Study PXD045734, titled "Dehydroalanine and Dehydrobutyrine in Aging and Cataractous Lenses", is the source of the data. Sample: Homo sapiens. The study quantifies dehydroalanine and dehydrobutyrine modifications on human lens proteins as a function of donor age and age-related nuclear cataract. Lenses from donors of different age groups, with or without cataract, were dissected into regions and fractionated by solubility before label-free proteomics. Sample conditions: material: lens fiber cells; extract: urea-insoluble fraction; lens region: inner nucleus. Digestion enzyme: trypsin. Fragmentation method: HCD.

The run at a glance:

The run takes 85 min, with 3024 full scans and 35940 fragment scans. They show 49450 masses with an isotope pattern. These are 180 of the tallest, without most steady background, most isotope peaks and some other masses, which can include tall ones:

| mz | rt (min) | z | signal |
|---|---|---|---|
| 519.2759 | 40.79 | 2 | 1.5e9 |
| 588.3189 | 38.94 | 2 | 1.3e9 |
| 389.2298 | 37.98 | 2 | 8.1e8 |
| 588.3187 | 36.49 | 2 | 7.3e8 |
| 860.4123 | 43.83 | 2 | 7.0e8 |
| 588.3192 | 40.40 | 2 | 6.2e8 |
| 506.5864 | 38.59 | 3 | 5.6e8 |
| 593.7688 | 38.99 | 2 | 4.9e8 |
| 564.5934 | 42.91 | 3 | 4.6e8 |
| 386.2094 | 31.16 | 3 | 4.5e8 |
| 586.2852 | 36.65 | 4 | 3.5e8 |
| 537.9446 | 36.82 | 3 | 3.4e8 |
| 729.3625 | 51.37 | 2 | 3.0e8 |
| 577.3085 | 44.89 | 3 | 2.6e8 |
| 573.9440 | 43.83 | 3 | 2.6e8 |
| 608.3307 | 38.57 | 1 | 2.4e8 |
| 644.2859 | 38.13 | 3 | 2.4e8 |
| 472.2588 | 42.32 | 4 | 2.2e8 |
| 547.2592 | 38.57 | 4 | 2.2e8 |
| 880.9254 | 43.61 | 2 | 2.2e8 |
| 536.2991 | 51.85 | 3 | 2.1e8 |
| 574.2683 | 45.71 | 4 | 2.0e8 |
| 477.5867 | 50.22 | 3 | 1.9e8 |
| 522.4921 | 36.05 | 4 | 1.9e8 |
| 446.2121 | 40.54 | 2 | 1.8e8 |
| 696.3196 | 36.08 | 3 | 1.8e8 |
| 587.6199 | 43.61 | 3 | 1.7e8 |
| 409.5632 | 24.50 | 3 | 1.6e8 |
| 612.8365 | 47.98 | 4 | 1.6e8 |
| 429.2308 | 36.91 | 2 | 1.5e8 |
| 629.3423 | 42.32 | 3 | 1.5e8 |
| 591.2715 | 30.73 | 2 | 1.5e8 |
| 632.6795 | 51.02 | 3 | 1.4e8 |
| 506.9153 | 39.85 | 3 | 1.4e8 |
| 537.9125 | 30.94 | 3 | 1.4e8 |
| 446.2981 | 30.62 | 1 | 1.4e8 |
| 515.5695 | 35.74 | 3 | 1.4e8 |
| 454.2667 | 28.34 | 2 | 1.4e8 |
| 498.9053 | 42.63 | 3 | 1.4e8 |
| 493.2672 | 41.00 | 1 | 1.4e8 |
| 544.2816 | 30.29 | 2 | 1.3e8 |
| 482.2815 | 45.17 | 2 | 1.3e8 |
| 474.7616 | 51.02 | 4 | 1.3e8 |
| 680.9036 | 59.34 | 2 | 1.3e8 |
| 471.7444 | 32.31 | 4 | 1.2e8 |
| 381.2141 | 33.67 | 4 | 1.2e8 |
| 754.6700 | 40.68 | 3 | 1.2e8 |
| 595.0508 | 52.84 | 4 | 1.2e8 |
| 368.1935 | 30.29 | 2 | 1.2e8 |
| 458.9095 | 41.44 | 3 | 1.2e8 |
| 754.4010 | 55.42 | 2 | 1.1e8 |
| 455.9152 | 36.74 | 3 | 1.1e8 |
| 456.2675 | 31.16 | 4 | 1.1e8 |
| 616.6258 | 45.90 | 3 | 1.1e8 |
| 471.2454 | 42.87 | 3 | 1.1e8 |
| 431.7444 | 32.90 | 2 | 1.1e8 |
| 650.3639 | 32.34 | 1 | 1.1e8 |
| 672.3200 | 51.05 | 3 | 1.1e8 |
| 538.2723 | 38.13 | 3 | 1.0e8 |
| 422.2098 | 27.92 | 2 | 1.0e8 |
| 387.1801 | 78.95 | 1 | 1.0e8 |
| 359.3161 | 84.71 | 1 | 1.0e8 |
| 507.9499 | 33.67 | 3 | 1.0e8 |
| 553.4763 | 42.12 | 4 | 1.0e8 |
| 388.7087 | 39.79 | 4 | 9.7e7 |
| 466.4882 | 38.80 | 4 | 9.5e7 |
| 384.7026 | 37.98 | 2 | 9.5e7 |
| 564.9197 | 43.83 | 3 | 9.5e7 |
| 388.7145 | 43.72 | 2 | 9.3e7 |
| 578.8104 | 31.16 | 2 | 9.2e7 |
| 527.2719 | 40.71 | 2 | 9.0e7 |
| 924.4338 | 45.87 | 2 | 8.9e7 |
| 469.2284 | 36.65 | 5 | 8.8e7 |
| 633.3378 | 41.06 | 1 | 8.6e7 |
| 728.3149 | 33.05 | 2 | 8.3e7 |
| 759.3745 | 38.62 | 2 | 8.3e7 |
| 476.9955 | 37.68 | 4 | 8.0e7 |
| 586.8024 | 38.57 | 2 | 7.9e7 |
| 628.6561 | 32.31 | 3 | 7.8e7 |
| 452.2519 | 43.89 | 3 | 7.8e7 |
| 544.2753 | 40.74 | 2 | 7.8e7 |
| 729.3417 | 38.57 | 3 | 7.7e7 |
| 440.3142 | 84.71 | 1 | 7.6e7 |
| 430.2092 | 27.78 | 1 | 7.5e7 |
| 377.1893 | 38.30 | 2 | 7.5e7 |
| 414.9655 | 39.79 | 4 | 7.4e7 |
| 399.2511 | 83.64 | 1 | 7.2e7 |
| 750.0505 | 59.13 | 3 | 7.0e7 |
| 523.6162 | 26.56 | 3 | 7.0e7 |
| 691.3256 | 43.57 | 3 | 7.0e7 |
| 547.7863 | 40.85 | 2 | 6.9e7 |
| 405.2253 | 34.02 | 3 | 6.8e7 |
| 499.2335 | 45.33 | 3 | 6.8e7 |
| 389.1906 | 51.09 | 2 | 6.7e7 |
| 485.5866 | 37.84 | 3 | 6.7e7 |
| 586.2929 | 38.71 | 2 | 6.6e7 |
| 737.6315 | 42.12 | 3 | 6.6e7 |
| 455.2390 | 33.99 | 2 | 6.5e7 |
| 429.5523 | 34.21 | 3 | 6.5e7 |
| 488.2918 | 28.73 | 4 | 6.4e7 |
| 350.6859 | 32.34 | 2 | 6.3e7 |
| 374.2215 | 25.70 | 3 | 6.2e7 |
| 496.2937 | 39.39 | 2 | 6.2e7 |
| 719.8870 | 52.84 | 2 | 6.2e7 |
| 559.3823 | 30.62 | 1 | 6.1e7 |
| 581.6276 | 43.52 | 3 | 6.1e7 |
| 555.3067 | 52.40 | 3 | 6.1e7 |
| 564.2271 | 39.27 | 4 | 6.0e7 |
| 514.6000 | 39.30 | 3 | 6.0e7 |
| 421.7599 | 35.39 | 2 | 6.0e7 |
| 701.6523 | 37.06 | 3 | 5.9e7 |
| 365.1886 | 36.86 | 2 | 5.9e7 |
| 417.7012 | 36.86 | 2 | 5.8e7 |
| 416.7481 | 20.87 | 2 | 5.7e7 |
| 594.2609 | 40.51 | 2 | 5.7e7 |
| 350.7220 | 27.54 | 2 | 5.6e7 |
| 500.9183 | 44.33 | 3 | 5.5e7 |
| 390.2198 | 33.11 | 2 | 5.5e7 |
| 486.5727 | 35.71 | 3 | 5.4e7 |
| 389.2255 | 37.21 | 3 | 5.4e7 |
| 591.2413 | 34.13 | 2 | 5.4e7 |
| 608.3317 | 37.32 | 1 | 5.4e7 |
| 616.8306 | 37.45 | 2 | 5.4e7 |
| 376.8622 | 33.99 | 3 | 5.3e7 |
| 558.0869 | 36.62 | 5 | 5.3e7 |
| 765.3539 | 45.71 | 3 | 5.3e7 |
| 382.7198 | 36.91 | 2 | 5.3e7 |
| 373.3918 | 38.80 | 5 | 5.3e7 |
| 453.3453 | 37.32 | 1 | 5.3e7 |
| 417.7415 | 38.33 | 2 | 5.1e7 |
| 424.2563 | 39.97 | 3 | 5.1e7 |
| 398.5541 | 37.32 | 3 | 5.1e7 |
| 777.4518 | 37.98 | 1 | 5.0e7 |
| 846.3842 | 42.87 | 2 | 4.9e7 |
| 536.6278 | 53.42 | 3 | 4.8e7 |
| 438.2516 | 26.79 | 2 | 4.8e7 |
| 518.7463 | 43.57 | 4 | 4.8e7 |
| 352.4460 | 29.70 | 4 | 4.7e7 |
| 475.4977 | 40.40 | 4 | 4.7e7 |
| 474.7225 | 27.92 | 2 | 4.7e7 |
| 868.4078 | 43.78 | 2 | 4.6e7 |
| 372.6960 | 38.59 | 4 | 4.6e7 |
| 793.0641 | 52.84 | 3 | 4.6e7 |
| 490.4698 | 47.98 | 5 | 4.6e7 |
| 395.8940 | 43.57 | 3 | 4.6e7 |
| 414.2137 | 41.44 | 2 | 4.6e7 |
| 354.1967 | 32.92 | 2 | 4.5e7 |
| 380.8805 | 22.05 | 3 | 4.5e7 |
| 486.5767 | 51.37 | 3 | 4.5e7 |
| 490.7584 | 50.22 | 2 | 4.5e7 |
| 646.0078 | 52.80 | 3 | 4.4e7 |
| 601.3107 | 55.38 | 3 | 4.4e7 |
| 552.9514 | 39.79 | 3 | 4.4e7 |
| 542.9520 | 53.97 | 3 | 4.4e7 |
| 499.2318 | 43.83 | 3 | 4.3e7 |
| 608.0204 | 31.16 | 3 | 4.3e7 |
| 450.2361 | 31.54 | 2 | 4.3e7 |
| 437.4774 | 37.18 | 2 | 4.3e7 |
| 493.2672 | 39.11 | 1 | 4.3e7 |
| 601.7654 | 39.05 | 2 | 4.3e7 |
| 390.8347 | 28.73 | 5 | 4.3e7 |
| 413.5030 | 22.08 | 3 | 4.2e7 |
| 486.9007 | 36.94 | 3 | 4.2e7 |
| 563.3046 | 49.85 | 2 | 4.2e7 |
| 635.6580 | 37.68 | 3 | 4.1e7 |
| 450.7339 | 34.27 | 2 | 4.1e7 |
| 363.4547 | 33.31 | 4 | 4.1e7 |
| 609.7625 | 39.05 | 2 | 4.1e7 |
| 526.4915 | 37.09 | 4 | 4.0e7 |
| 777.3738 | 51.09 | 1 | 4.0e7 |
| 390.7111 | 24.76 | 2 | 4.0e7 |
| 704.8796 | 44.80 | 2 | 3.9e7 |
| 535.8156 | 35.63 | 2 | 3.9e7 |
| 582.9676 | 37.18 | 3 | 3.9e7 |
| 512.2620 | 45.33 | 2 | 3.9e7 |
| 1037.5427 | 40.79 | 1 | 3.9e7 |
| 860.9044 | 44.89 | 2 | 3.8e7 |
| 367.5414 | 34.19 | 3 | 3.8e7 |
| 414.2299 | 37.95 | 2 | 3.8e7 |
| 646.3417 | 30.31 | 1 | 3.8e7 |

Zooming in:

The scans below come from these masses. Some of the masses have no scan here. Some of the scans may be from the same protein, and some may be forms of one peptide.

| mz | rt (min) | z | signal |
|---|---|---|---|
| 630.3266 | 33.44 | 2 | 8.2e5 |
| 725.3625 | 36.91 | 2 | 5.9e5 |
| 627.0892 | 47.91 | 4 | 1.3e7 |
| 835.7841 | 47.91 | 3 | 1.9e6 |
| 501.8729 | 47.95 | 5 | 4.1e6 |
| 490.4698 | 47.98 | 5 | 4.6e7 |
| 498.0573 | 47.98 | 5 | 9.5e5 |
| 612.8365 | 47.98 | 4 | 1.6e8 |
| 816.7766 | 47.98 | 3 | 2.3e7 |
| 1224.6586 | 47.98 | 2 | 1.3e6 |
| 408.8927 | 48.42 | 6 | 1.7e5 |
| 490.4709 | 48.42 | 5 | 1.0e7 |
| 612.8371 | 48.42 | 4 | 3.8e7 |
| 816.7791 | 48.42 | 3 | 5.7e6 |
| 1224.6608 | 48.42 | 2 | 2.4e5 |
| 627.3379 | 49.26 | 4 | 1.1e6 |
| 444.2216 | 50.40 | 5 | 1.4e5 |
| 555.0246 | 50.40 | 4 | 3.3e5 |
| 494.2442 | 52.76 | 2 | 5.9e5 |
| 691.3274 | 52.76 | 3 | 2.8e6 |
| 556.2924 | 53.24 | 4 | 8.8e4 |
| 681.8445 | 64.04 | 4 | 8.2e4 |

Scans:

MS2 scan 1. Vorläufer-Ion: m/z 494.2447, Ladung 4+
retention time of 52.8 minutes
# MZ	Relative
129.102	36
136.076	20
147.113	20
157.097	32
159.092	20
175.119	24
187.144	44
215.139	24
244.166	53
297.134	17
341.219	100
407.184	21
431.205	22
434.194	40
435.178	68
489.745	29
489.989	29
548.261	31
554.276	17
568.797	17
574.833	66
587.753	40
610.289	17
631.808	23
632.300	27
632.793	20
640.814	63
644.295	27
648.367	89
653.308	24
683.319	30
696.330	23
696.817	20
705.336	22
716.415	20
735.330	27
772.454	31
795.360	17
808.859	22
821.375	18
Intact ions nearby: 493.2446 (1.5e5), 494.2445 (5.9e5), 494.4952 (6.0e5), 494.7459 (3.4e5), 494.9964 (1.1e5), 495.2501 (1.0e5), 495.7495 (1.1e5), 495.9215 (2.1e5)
Explained peaks: {"y1": 147.113, "y2": 244.166, "y3": 341.219, "y10^2": 568.797, "y12^2": 640.814, "y13^2": 705.336, "y1-18": 129.102, "y12-18^2": 631.808, "y12-17^2": 632.300, "y13-18^2": 696.330, "y13-17^2": 696.817, "b2-18": 297.134, "b3-18": 434.194, "b3-17": 435.178, "b4-17": 548.261, "b14-17^2": 808.859, "prec-18^4": 489.745, "prec-17^4": 489.989, "Imm-W": 159.092}
Potential peptides: {"QWHLEGSFPVLATEPPK, carrying a potassium ion in place of a proton (+37.956 Da) at an undetermined site": "possible"}
From: Beta-crystallin B1 (CRYBB1, P53674), if the peptide is right

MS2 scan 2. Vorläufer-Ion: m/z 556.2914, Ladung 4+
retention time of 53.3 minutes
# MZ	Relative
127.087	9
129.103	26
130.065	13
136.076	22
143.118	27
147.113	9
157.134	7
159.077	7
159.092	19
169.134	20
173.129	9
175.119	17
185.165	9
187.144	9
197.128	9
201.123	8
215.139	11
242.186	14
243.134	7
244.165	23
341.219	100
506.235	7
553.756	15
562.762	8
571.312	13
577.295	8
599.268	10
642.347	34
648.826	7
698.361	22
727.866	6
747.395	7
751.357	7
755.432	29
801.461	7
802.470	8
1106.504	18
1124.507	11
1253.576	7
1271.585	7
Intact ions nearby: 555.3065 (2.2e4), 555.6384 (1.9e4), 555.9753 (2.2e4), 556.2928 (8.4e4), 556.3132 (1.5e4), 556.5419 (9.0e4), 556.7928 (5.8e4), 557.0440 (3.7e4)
Explained peaks: {"y1": 147.113, "y2": 244.165, "y3": 341.219, "y5": 571.312, "y6": 642.347, "y7": 755.432, "b9": 1124.507, "b9^2": 562.762, "b10": 1271.585, "y1-18": 129.103, "b9-18": 1106.504, "b9-18^2": 553.756, "b10-18": 1253.576, "PV-28 internal": 169.134, "PV internal": 197.128, "LE-28 internal": 215.139, "LE internal": 243.134, "Imm-W": 159.092}
Potential peptides: {"DK[Carbamyl]QWHLEGSFPVLATEPPK": "unlikely", "[Carbamyl]-DKQWHLEGSFPVLATEPPK": "unlikely"}
Same sequence; the site is what is uncertain.
From: Beta-crystallin B1 (CRYBB1, P53674), if the peptide is right

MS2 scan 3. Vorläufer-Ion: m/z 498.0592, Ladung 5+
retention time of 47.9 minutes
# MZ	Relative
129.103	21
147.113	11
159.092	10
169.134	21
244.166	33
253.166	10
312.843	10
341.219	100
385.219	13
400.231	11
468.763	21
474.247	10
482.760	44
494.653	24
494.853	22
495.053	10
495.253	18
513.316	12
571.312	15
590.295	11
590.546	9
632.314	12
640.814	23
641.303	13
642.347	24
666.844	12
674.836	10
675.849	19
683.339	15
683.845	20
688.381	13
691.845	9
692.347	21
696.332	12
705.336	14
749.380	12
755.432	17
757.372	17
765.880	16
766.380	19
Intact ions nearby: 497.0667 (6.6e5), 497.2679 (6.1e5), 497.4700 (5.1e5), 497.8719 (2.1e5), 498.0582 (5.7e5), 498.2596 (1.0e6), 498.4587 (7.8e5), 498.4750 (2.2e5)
Explained peaks: none made
Potential peptides: no peptide assigned

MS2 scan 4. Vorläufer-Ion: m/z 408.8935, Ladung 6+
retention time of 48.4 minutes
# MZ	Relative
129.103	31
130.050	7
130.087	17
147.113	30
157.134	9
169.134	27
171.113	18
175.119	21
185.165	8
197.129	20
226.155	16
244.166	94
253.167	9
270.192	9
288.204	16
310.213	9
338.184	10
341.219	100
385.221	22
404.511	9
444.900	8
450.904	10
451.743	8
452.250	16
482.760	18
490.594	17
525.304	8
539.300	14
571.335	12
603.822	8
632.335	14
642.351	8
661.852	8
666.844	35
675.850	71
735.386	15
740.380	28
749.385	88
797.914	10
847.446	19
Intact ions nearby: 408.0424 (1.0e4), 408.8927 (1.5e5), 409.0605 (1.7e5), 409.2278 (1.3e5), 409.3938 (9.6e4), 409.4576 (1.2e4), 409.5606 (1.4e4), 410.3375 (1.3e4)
Explained peaks: {"y1": 147.113, "y2": 244.166, "y3": 341.219, "y3^2": 171.113, "y6": 642.351, "b2": 270.192, "b3": 385.221, "b7^2": 482.760, "b8^2": 539.300, "b9^2": 603.822, "b10^2": 632.335, "b11^2": 675.850, "b11^3": 450.904, "b12^2": 749.385, "b13^2": 797.914, "b14^2": 847.446, "y1-18": 129.103, "y1-17": 130.087, "y2-18": 226.155, "y4-18": 452.250, "b2-17": 253.167, "b11-18^2": 666.844, "b12-18^2": 740.380, "PV-28 internal": 169.134, "PV internal": 197.129, "PVL internal": 310.213}
Potential peptides: {"LRDKQWHLEGSFPVLATEPPK": "confident"}
From: Beta-crystallin B1 (CRYBB1, P53674)

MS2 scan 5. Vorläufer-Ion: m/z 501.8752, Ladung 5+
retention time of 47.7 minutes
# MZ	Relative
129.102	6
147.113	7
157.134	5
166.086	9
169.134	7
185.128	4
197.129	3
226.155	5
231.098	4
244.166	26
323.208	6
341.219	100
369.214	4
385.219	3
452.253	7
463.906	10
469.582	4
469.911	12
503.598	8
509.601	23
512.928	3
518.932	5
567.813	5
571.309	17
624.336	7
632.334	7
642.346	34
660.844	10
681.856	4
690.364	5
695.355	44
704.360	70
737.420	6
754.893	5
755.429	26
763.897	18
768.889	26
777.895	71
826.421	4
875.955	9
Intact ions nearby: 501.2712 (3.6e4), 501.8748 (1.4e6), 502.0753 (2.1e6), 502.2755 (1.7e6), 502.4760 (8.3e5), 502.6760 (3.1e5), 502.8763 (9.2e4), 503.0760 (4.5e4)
Explained peaks: {"y1": 147.113, "y2": 244.166, "y3": 341.219, "y5": 571.309, "y6": 642.346, "y7": 755.429, "b3": 385.219, "b8^2": 567.813, "b9^2": 632.334, "b10^2": 660.844, "b11^2": 704.360, "b11^3": 469.911, "b12^2": 777.895, "b12^3": 518.932, "b13^2": 826.421, "b14^2": 875.955, "y1-18": 129.102, "y2-18": 226.155, "y3-18": 323.208, "y4-18": 452.253, "y6-18": 624.336, "y7-18": 737.420, "y7-18^2": 369.214, "b11-18^2": 695.355, "b12-18^2": 768.889, "LA-28 internal": 157.134, "PV-28 internal": 169.134, "LA internal": 185.128, "PV internal": 197.129, "TE internal": 231.098}
Potential peptides: {"LRDK[Carbamidomethyl]QWHLEGSFPVLATEPPK": "unlikely", "LRDKQWH[Carbamidomethyl]LEGSFPVLATEPPK": "unlikely"}
Same sequence; the site is what is uncertain.
From: Beta-crystallin B1 (CRYBB1, P53674), if the peptide is right

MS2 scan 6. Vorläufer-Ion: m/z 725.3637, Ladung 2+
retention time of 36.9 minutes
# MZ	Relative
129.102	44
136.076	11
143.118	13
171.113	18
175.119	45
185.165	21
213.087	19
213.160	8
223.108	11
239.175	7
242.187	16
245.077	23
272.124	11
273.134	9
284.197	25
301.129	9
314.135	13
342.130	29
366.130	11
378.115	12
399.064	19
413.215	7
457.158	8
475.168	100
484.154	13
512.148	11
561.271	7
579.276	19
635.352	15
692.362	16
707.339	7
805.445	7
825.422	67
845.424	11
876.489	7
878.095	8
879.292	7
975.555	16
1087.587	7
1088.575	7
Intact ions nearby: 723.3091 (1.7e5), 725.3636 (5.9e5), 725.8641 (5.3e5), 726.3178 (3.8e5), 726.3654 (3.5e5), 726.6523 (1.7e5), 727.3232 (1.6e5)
Explained peaks: {"y3": 378.115, "y4": 475.168, "b2": 171.113, "b3": 284.197, "b9": 975.555, "y2-18": 245.077, "y4-18": 457.158, "a2": 143.118, "EPD internal": 342.130, "Imm-Y": 136.076}
Potential peptides: {"VAIIKGTYEPDED": "likely"}
From: Aquaporin-5 (AQP5, P55064), if the peptide is right

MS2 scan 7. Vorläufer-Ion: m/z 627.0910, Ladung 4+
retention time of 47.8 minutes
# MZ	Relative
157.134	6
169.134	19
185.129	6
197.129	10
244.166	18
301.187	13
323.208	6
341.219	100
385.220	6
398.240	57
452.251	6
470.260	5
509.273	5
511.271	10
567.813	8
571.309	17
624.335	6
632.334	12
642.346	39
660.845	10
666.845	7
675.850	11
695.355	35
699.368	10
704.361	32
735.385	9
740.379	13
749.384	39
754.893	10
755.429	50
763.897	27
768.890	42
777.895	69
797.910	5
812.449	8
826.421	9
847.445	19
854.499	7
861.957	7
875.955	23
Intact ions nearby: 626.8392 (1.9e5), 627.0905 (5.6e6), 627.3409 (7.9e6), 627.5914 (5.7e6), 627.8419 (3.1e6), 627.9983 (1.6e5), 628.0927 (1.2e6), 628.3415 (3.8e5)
Explained peaks: {"y2": 244.166, "y3": 341.219, "y4": 470.260, "y5": 571.309, "y6": 642.346, "y7": 755.429, "y8": 854.499, "b3": 385.220, "b7^2": 511.271, "b8^2": 567.813, "b9^2": 632.334, "b10^2": 660.845, "b11^2": 704.361, "b12^2": 777.895, "b13^2": 826.421, "b14^2": 875.955, "y3-18": 323.208, "y4-18": 452.251, "y6-18": 624.335, "b11-18^2": 695.355, "b12-18^2": 768.890, "LA-28 internal": 157.134, "PV-28 internal": 169.134, "LA internal": 185.129, "PV internal": 197.129}
Potential peptides: {"LRDK[Carbamidomethyl]QWHLEGSFPVLATEPPK": "unlikely", "LRDKQWH[Carbamidomethyl]LEGSFPVLATEPPK": "unlikely"}
Same sequence; the site is what is uncertain.
From: Beta-crystallin B1 (CRYBB1, P53674), if the peptide is right

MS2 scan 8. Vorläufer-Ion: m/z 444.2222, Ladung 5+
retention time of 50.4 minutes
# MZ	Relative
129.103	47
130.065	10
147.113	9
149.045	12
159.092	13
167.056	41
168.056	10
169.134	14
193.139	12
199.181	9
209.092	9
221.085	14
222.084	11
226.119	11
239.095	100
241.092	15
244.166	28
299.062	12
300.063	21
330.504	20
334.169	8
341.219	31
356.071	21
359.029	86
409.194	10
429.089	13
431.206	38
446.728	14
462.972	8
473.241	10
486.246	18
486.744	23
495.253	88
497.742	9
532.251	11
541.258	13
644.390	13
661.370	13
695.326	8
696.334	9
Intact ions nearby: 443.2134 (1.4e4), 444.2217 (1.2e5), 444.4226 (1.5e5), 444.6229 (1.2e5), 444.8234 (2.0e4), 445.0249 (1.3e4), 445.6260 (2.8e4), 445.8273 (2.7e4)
Explained peaks: {"y1": 147.113, "y2": 244.166, "y3": 341.219, "y8^2": 446.728, "y9^2": 495.253, "b5": 695.326, "b8^2": 497.742, "b9^2": 541.258, "y1-18": 129.103, "y9-17^2": 486.744, "y13-18^2": 696.334, "b2-18": 226.119, "b9-18^2": 532.251, "Imm-W": 159.092}
Potential peptides: {"DKQWHLEGSFPVLATEPPK with a potassium ion in place of a proton (+37.956 Da); the site is not settled": "possible"}
From: Beta-crystallin B1 (CRYBB1, P53674), if the peptide is right

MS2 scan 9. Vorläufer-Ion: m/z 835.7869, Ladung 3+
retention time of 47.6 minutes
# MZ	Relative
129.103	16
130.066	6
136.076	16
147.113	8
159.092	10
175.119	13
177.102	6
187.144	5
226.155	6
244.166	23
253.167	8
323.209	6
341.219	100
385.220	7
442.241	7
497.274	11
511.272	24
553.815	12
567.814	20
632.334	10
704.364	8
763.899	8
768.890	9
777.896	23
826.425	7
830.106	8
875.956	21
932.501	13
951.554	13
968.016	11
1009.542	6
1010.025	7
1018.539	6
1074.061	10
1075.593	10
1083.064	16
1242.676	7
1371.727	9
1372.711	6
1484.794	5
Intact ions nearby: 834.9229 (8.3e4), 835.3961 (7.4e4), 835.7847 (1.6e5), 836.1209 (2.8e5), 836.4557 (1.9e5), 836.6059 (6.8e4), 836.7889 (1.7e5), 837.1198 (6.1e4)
Explained peaks: {"y1": 147.113, "y2": 244.166, "y3": 341.219, "y9": 951.554, "y12": 1242.676, "y13": 1371.727, "y14": 1484.794, "b3": 385.220, "b7^2": 511.272, "b8^2": 567.814, "b9^2": 632.334, "b11^2": 704.364, "b12^2": 777.896, "b13^2": 826.425, "b14^2": 875.956, "b15^2": 932.501, "b16^2": 968.016, "b17^2": 1018.539, "b18^2": 1083.064, "y1-18": 129.103, "y2-18": 226.155, "y3-18": 323.209, "b2-17": 253.167, "b12-18^2": 768.890, "b17-18^2": 1009.542, "b17-17^2": 1010.025, "b18-18^2": 1074.061, "prec-17^3": 830.106, "Imm-W": 159.092}
Potential peptides: {"LRDK[Carbamidomethyl]QWHLEGSFPVLATEPPK": "unlikely", "LRDKQWH[Carbamidomethyl]LEGSFPVLATEPPK": "unlikely", "LRD[Carbamidomethyl]KQWHLEGSFPVLATEPPK": "unlikely"}
Same sequence; the site is what is uncertain.
From: Beta-crystallin B1 (CRYBB1, P53674), if the peptide is right

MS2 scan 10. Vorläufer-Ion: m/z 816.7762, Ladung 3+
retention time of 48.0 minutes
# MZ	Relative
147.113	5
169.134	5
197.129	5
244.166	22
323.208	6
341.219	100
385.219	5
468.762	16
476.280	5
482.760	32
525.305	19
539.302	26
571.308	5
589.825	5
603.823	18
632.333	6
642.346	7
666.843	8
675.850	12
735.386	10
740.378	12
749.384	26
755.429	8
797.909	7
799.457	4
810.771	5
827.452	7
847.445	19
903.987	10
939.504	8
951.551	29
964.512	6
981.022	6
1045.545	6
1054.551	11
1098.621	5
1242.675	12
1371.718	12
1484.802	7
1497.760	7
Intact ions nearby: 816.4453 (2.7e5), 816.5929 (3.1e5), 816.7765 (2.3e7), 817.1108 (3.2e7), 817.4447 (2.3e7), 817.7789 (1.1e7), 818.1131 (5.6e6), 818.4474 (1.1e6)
The same neutral mass as scan 4, in a different charge state and at about the same time. Recurring here: scan 4's b11^2, b12^2, b13^2, b14^2, y1, y2, y3 and y6.
Explained peaks: {"y1": 147.113, "y2": 244.166, "y3": 341.219, "y5": 571.308, "y6": 642.346, "y7": 755.429, "y9": 951.551, "y9^2": 476.280, "y10": 1098.621, "y12": 1242.675, "y13": 1371.718, "y14": 1484.802, "b3": 385.219, "b6": 827.452, "b7": 964.512, "b7^2": 482.760, "b8^2": 539.302, "b9^2": 603.823, "b10^2": 632.333, "b11^2": 675.850, "b12": 1497.760, "b12^2": 749.384, "b13^2": 797.909, "b14^2": 847.445, "b15^2": 903.987, "b16^2": 939.504, "b18^2": 1054.551, "y3-18": 323.208, "b11-18^2": 666.843, "b12-18^2": 740.378, "b17-18^2": 981.022, "b18-18^2": 1045.545, "a6": 799.457, "prec-18^3": 810.771, "PV-28 internal": 169.134, "PV internal": 197.129}
Potential peptides: {"LRDKQWHLEGSFPVLATEPPK": "confident"}
From: Beta-crystallin B1 (CRYBB1, P53674)

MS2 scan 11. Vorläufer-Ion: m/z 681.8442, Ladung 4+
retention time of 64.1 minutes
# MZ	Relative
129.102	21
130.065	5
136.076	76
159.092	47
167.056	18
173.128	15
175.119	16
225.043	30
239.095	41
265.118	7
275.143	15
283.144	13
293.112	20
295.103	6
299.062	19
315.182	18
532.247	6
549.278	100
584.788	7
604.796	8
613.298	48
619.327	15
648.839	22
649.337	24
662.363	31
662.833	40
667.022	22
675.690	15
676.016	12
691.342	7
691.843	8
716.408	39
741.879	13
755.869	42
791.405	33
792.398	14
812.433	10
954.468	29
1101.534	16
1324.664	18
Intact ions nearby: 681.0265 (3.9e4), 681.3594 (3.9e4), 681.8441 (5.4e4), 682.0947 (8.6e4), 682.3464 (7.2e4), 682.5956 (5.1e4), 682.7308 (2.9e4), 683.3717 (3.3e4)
Explained peaks: none made
Potential peptides: unidentified

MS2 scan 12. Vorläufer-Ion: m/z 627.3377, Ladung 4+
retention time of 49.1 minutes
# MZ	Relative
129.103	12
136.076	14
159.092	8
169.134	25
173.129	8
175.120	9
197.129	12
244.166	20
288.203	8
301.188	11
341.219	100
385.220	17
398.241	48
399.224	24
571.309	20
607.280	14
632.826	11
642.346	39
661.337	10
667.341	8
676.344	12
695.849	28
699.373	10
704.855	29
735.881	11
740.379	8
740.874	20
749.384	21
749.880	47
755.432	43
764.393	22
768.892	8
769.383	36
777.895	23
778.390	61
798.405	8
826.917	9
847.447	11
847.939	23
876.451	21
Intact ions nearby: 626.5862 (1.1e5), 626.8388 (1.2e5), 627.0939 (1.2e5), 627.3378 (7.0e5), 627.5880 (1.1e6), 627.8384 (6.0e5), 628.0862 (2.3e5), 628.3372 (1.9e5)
Compared with scan 4, the neutral mass is about 58.00 Da heavier. Shared peaks include that scan's b3, y2, y3 and y6. Shifted by that mass, divided by the ion's charge: that scan's b9^2 to 632.826, b10^2 to 661.337, b11^2 to 704.855, b12^2 to 778.390, b13^2 to 826.917.
Explained peaks: {"y2": 244.166, "y3": 341.219, "y6": 642.346, "y7": 755.432, "b3": 385.220, "b5": 699.373, "b9^2": 632.826, "b10^2": 661.337, "b11^2": 704.855, "b12^2": 778.390, "b13^2": 826.917, "b14^2": 876.451, "y1-18": 129.103, "b11-18^2": 695.849, "b12-18^2": 769.383, "PV-28 internal": 169.134, "PV internal": 197.129, "Imm-W": 159.092}
Potential peptides: {"LRDK[Carboxymethyl]QWHLEGSFPVLATEPPK": "likely"}
From: Beta-crystallin B1 (CRYBB1, P53674), if the peptide is right

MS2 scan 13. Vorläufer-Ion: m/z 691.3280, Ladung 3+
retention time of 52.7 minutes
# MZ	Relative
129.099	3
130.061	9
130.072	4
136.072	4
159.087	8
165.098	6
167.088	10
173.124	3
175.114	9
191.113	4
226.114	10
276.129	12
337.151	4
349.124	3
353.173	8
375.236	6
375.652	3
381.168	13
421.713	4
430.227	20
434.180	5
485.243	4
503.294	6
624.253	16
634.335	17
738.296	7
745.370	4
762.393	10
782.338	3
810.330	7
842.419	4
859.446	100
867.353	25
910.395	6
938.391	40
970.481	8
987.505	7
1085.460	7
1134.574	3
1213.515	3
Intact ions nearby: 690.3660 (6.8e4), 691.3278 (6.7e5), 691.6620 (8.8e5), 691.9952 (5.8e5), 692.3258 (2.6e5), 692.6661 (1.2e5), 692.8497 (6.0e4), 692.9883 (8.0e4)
Explained peaks: {"y3": 375.236, "y4": 503.294, "y5": 634.335, "y6": 762.393, "y7": 859.446, "y7^2": 430.227, "y8": 987.505, "y9": 1134.574, "b2": 381.168, "b4": 624.253, "b5": 810.330, "b6": 867.353, "b6^2": 434.180, "b7": 938.391, "b8": 1085.460, "b9": 1213.515, "y6-17": 745.370, "y7-17": 842.419, "y7-17^2": 421.713, "y8-17": 970.481, "a2": 353.173, "a5": 782.338, "a7": 910.395}
Potential peptides: {"H[Carbamidomethyl]WNEWGAFQPQMQSLR": "possible", "[Carbamidomethyl]-HWNEWGAFQPQMQSLR": "unlikely"}
Same sequence; the site is what is uncertain.
From: Beta-crystallin B1 (CRYBB1, P53674), if the peptide is right

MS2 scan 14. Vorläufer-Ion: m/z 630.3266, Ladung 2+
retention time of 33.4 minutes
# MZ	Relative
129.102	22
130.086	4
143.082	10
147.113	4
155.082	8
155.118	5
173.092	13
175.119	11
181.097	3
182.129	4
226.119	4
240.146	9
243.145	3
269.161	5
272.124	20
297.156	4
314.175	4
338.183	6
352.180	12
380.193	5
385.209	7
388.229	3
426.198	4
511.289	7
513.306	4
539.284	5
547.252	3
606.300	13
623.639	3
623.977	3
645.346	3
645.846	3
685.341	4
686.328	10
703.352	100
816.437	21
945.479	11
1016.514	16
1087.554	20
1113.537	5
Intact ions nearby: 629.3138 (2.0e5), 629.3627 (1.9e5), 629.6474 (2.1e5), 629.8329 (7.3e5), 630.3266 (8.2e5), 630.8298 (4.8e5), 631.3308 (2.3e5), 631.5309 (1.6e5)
Explained peaks: {"y1": 175.119, "y5": 703.352, "y5^2": 352.180, "y6": 816.437, "y5-18": 685.341, "b4-18": 426.198, "b5-18": 539.284}
Potential peptides: {"EKQ[Deamidated]GLERENR": "unlikely", "EKQGLERENR as its M+1 isotope": "unlikely"}
The extra dalton could be deamidation or an isotope peak.
From: Coiled-coil domain-containing protein 102B (CCDC102B, Q68D86), if the peptide is right

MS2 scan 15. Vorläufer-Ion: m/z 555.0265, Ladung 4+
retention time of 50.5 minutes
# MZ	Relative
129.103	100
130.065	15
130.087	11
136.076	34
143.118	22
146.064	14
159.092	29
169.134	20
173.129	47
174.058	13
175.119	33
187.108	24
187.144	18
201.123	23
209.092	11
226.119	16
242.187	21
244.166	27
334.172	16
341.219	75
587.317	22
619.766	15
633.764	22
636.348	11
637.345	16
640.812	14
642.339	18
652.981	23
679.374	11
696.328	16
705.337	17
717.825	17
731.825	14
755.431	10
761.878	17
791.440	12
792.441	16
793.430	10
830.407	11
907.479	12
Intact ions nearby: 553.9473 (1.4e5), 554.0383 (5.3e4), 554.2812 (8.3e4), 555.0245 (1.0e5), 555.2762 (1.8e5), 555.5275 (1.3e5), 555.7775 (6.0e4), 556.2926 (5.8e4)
Explained peaks: {"y2": 244.166, "y3": 341.219, "y6": 642.339, "y7": 755.431, "y13^2": 705.337, "y14^2": 761.878, "y15^2": 830.407, "b10^2": 633.764, "b12^2": 731.825, "y1-18": 129.103, "y1-17": 130.087, "y13-18^2": 696.328, "b2-18": 226.119, "Imm-W": 159.092}
Potential peptides: {"DKQWHLEGSFPVLATEPPK with a potassium ion in place of a proton (+37.956 Da); the site is not settled": "possible"}
From: Beta-crystallin B1 (CRYBB1, P53674), if the peptide is right

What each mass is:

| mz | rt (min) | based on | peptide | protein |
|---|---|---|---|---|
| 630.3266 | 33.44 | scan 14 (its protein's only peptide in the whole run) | EKQ[Deamidated]GLERENR (only a guess) | CCDC102B, if the peptide is right (rests on one peptide) |
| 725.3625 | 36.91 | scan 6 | VAIIKGTYEPDED (uncertain) | AQP5, if the peptide is right |
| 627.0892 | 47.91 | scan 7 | LRDK[Carbamidomethyl]QWHLEGSFPVLATEPPK (only a guess) | CRYBB1, if the peptide is right |
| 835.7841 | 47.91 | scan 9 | LRDK[Carbamidomethyl]QWHLEGSFPVLATEPPK (only a guess) | CRYBB1, if the peptide is right |
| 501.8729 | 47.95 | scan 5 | LRDK[Carbamidomethyl]QWHLEGSFPVLATEPPK (only a guess) | CRYBB1, if the peptide is right |
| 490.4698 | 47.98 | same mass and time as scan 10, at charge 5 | LRDKQWHLEGSFPVLATEPPK | CRYBB1 |
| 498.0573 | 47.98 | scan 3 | not assigned | - |
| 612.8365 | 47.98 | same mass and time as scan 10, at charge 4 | LRDKQWHLEGSFPVLATEPPK | CRYBB1 |
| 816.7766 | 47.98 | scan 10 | LRDKQWHLEGSFPVLATEPPK | CRYBB1 |
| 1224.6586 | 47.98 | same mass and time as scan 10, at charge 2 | LRDKQWHLEGSFPVLATEPPK | CRYBB1 |
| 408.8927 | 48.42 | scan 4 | LRDKQWHLEGSFPVLATEPPK | CRYBB1 |
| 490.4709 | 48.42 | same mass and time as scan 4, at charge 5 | LRDKQWHLEGSFPVLATEPPK | CRYBB1 |
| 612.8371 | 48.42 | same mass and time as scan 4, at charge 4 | LRDKQWHLEGSFPVLATEPPK | CRYBB1 |
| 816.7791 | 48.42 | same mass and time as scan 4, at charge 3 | LRDKQWHLEGSFPVLATEPPK | CRYBB1 |
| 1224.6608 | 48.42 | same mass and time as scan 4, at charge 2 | LRDKQWHLEGSFPVLATEPPK | CRYBB1 |
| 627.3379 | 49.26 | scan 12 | LRDK[Carboxymethyl]QWHLEGSFPVLATEPPK (uncertain) | CRYBB1, if the peptide is right |
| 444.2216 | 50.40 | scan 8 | DKQWHLEGSFPVLATEPPK and a potassium ion in place of a proton (+37.956 Da), position not fixed by the fragments (only a guess) | CRYBB1, if the peptide is right |
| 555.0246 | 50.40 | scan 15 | DKQWHLEGSFPVLATEPPK and a potassium ion in place of a proton (+37.956 Da), position not fixed by the fragments (only a guess) | CRYBB1, if the peptide is right |
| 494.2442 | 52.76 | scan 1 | QWHLEGSFPVLATEPPK + a potassium ion in place of a proton (+37.956 Da) (site open) (only a guess) | CRYBB1, if the peptide is right |
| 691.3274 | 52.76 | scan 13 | H[Carbamidomethyl]WNEWGAFQPQMQSLR (only a guess) | CRYBB1, if the peptide is right |
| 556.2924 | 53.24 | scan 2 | DK[Carbamyl]QWHLEGSFPVLATEPPK (only a guess) | CRYBB1, if the peptide is right |
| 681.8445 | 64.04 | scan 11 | not assigned | - |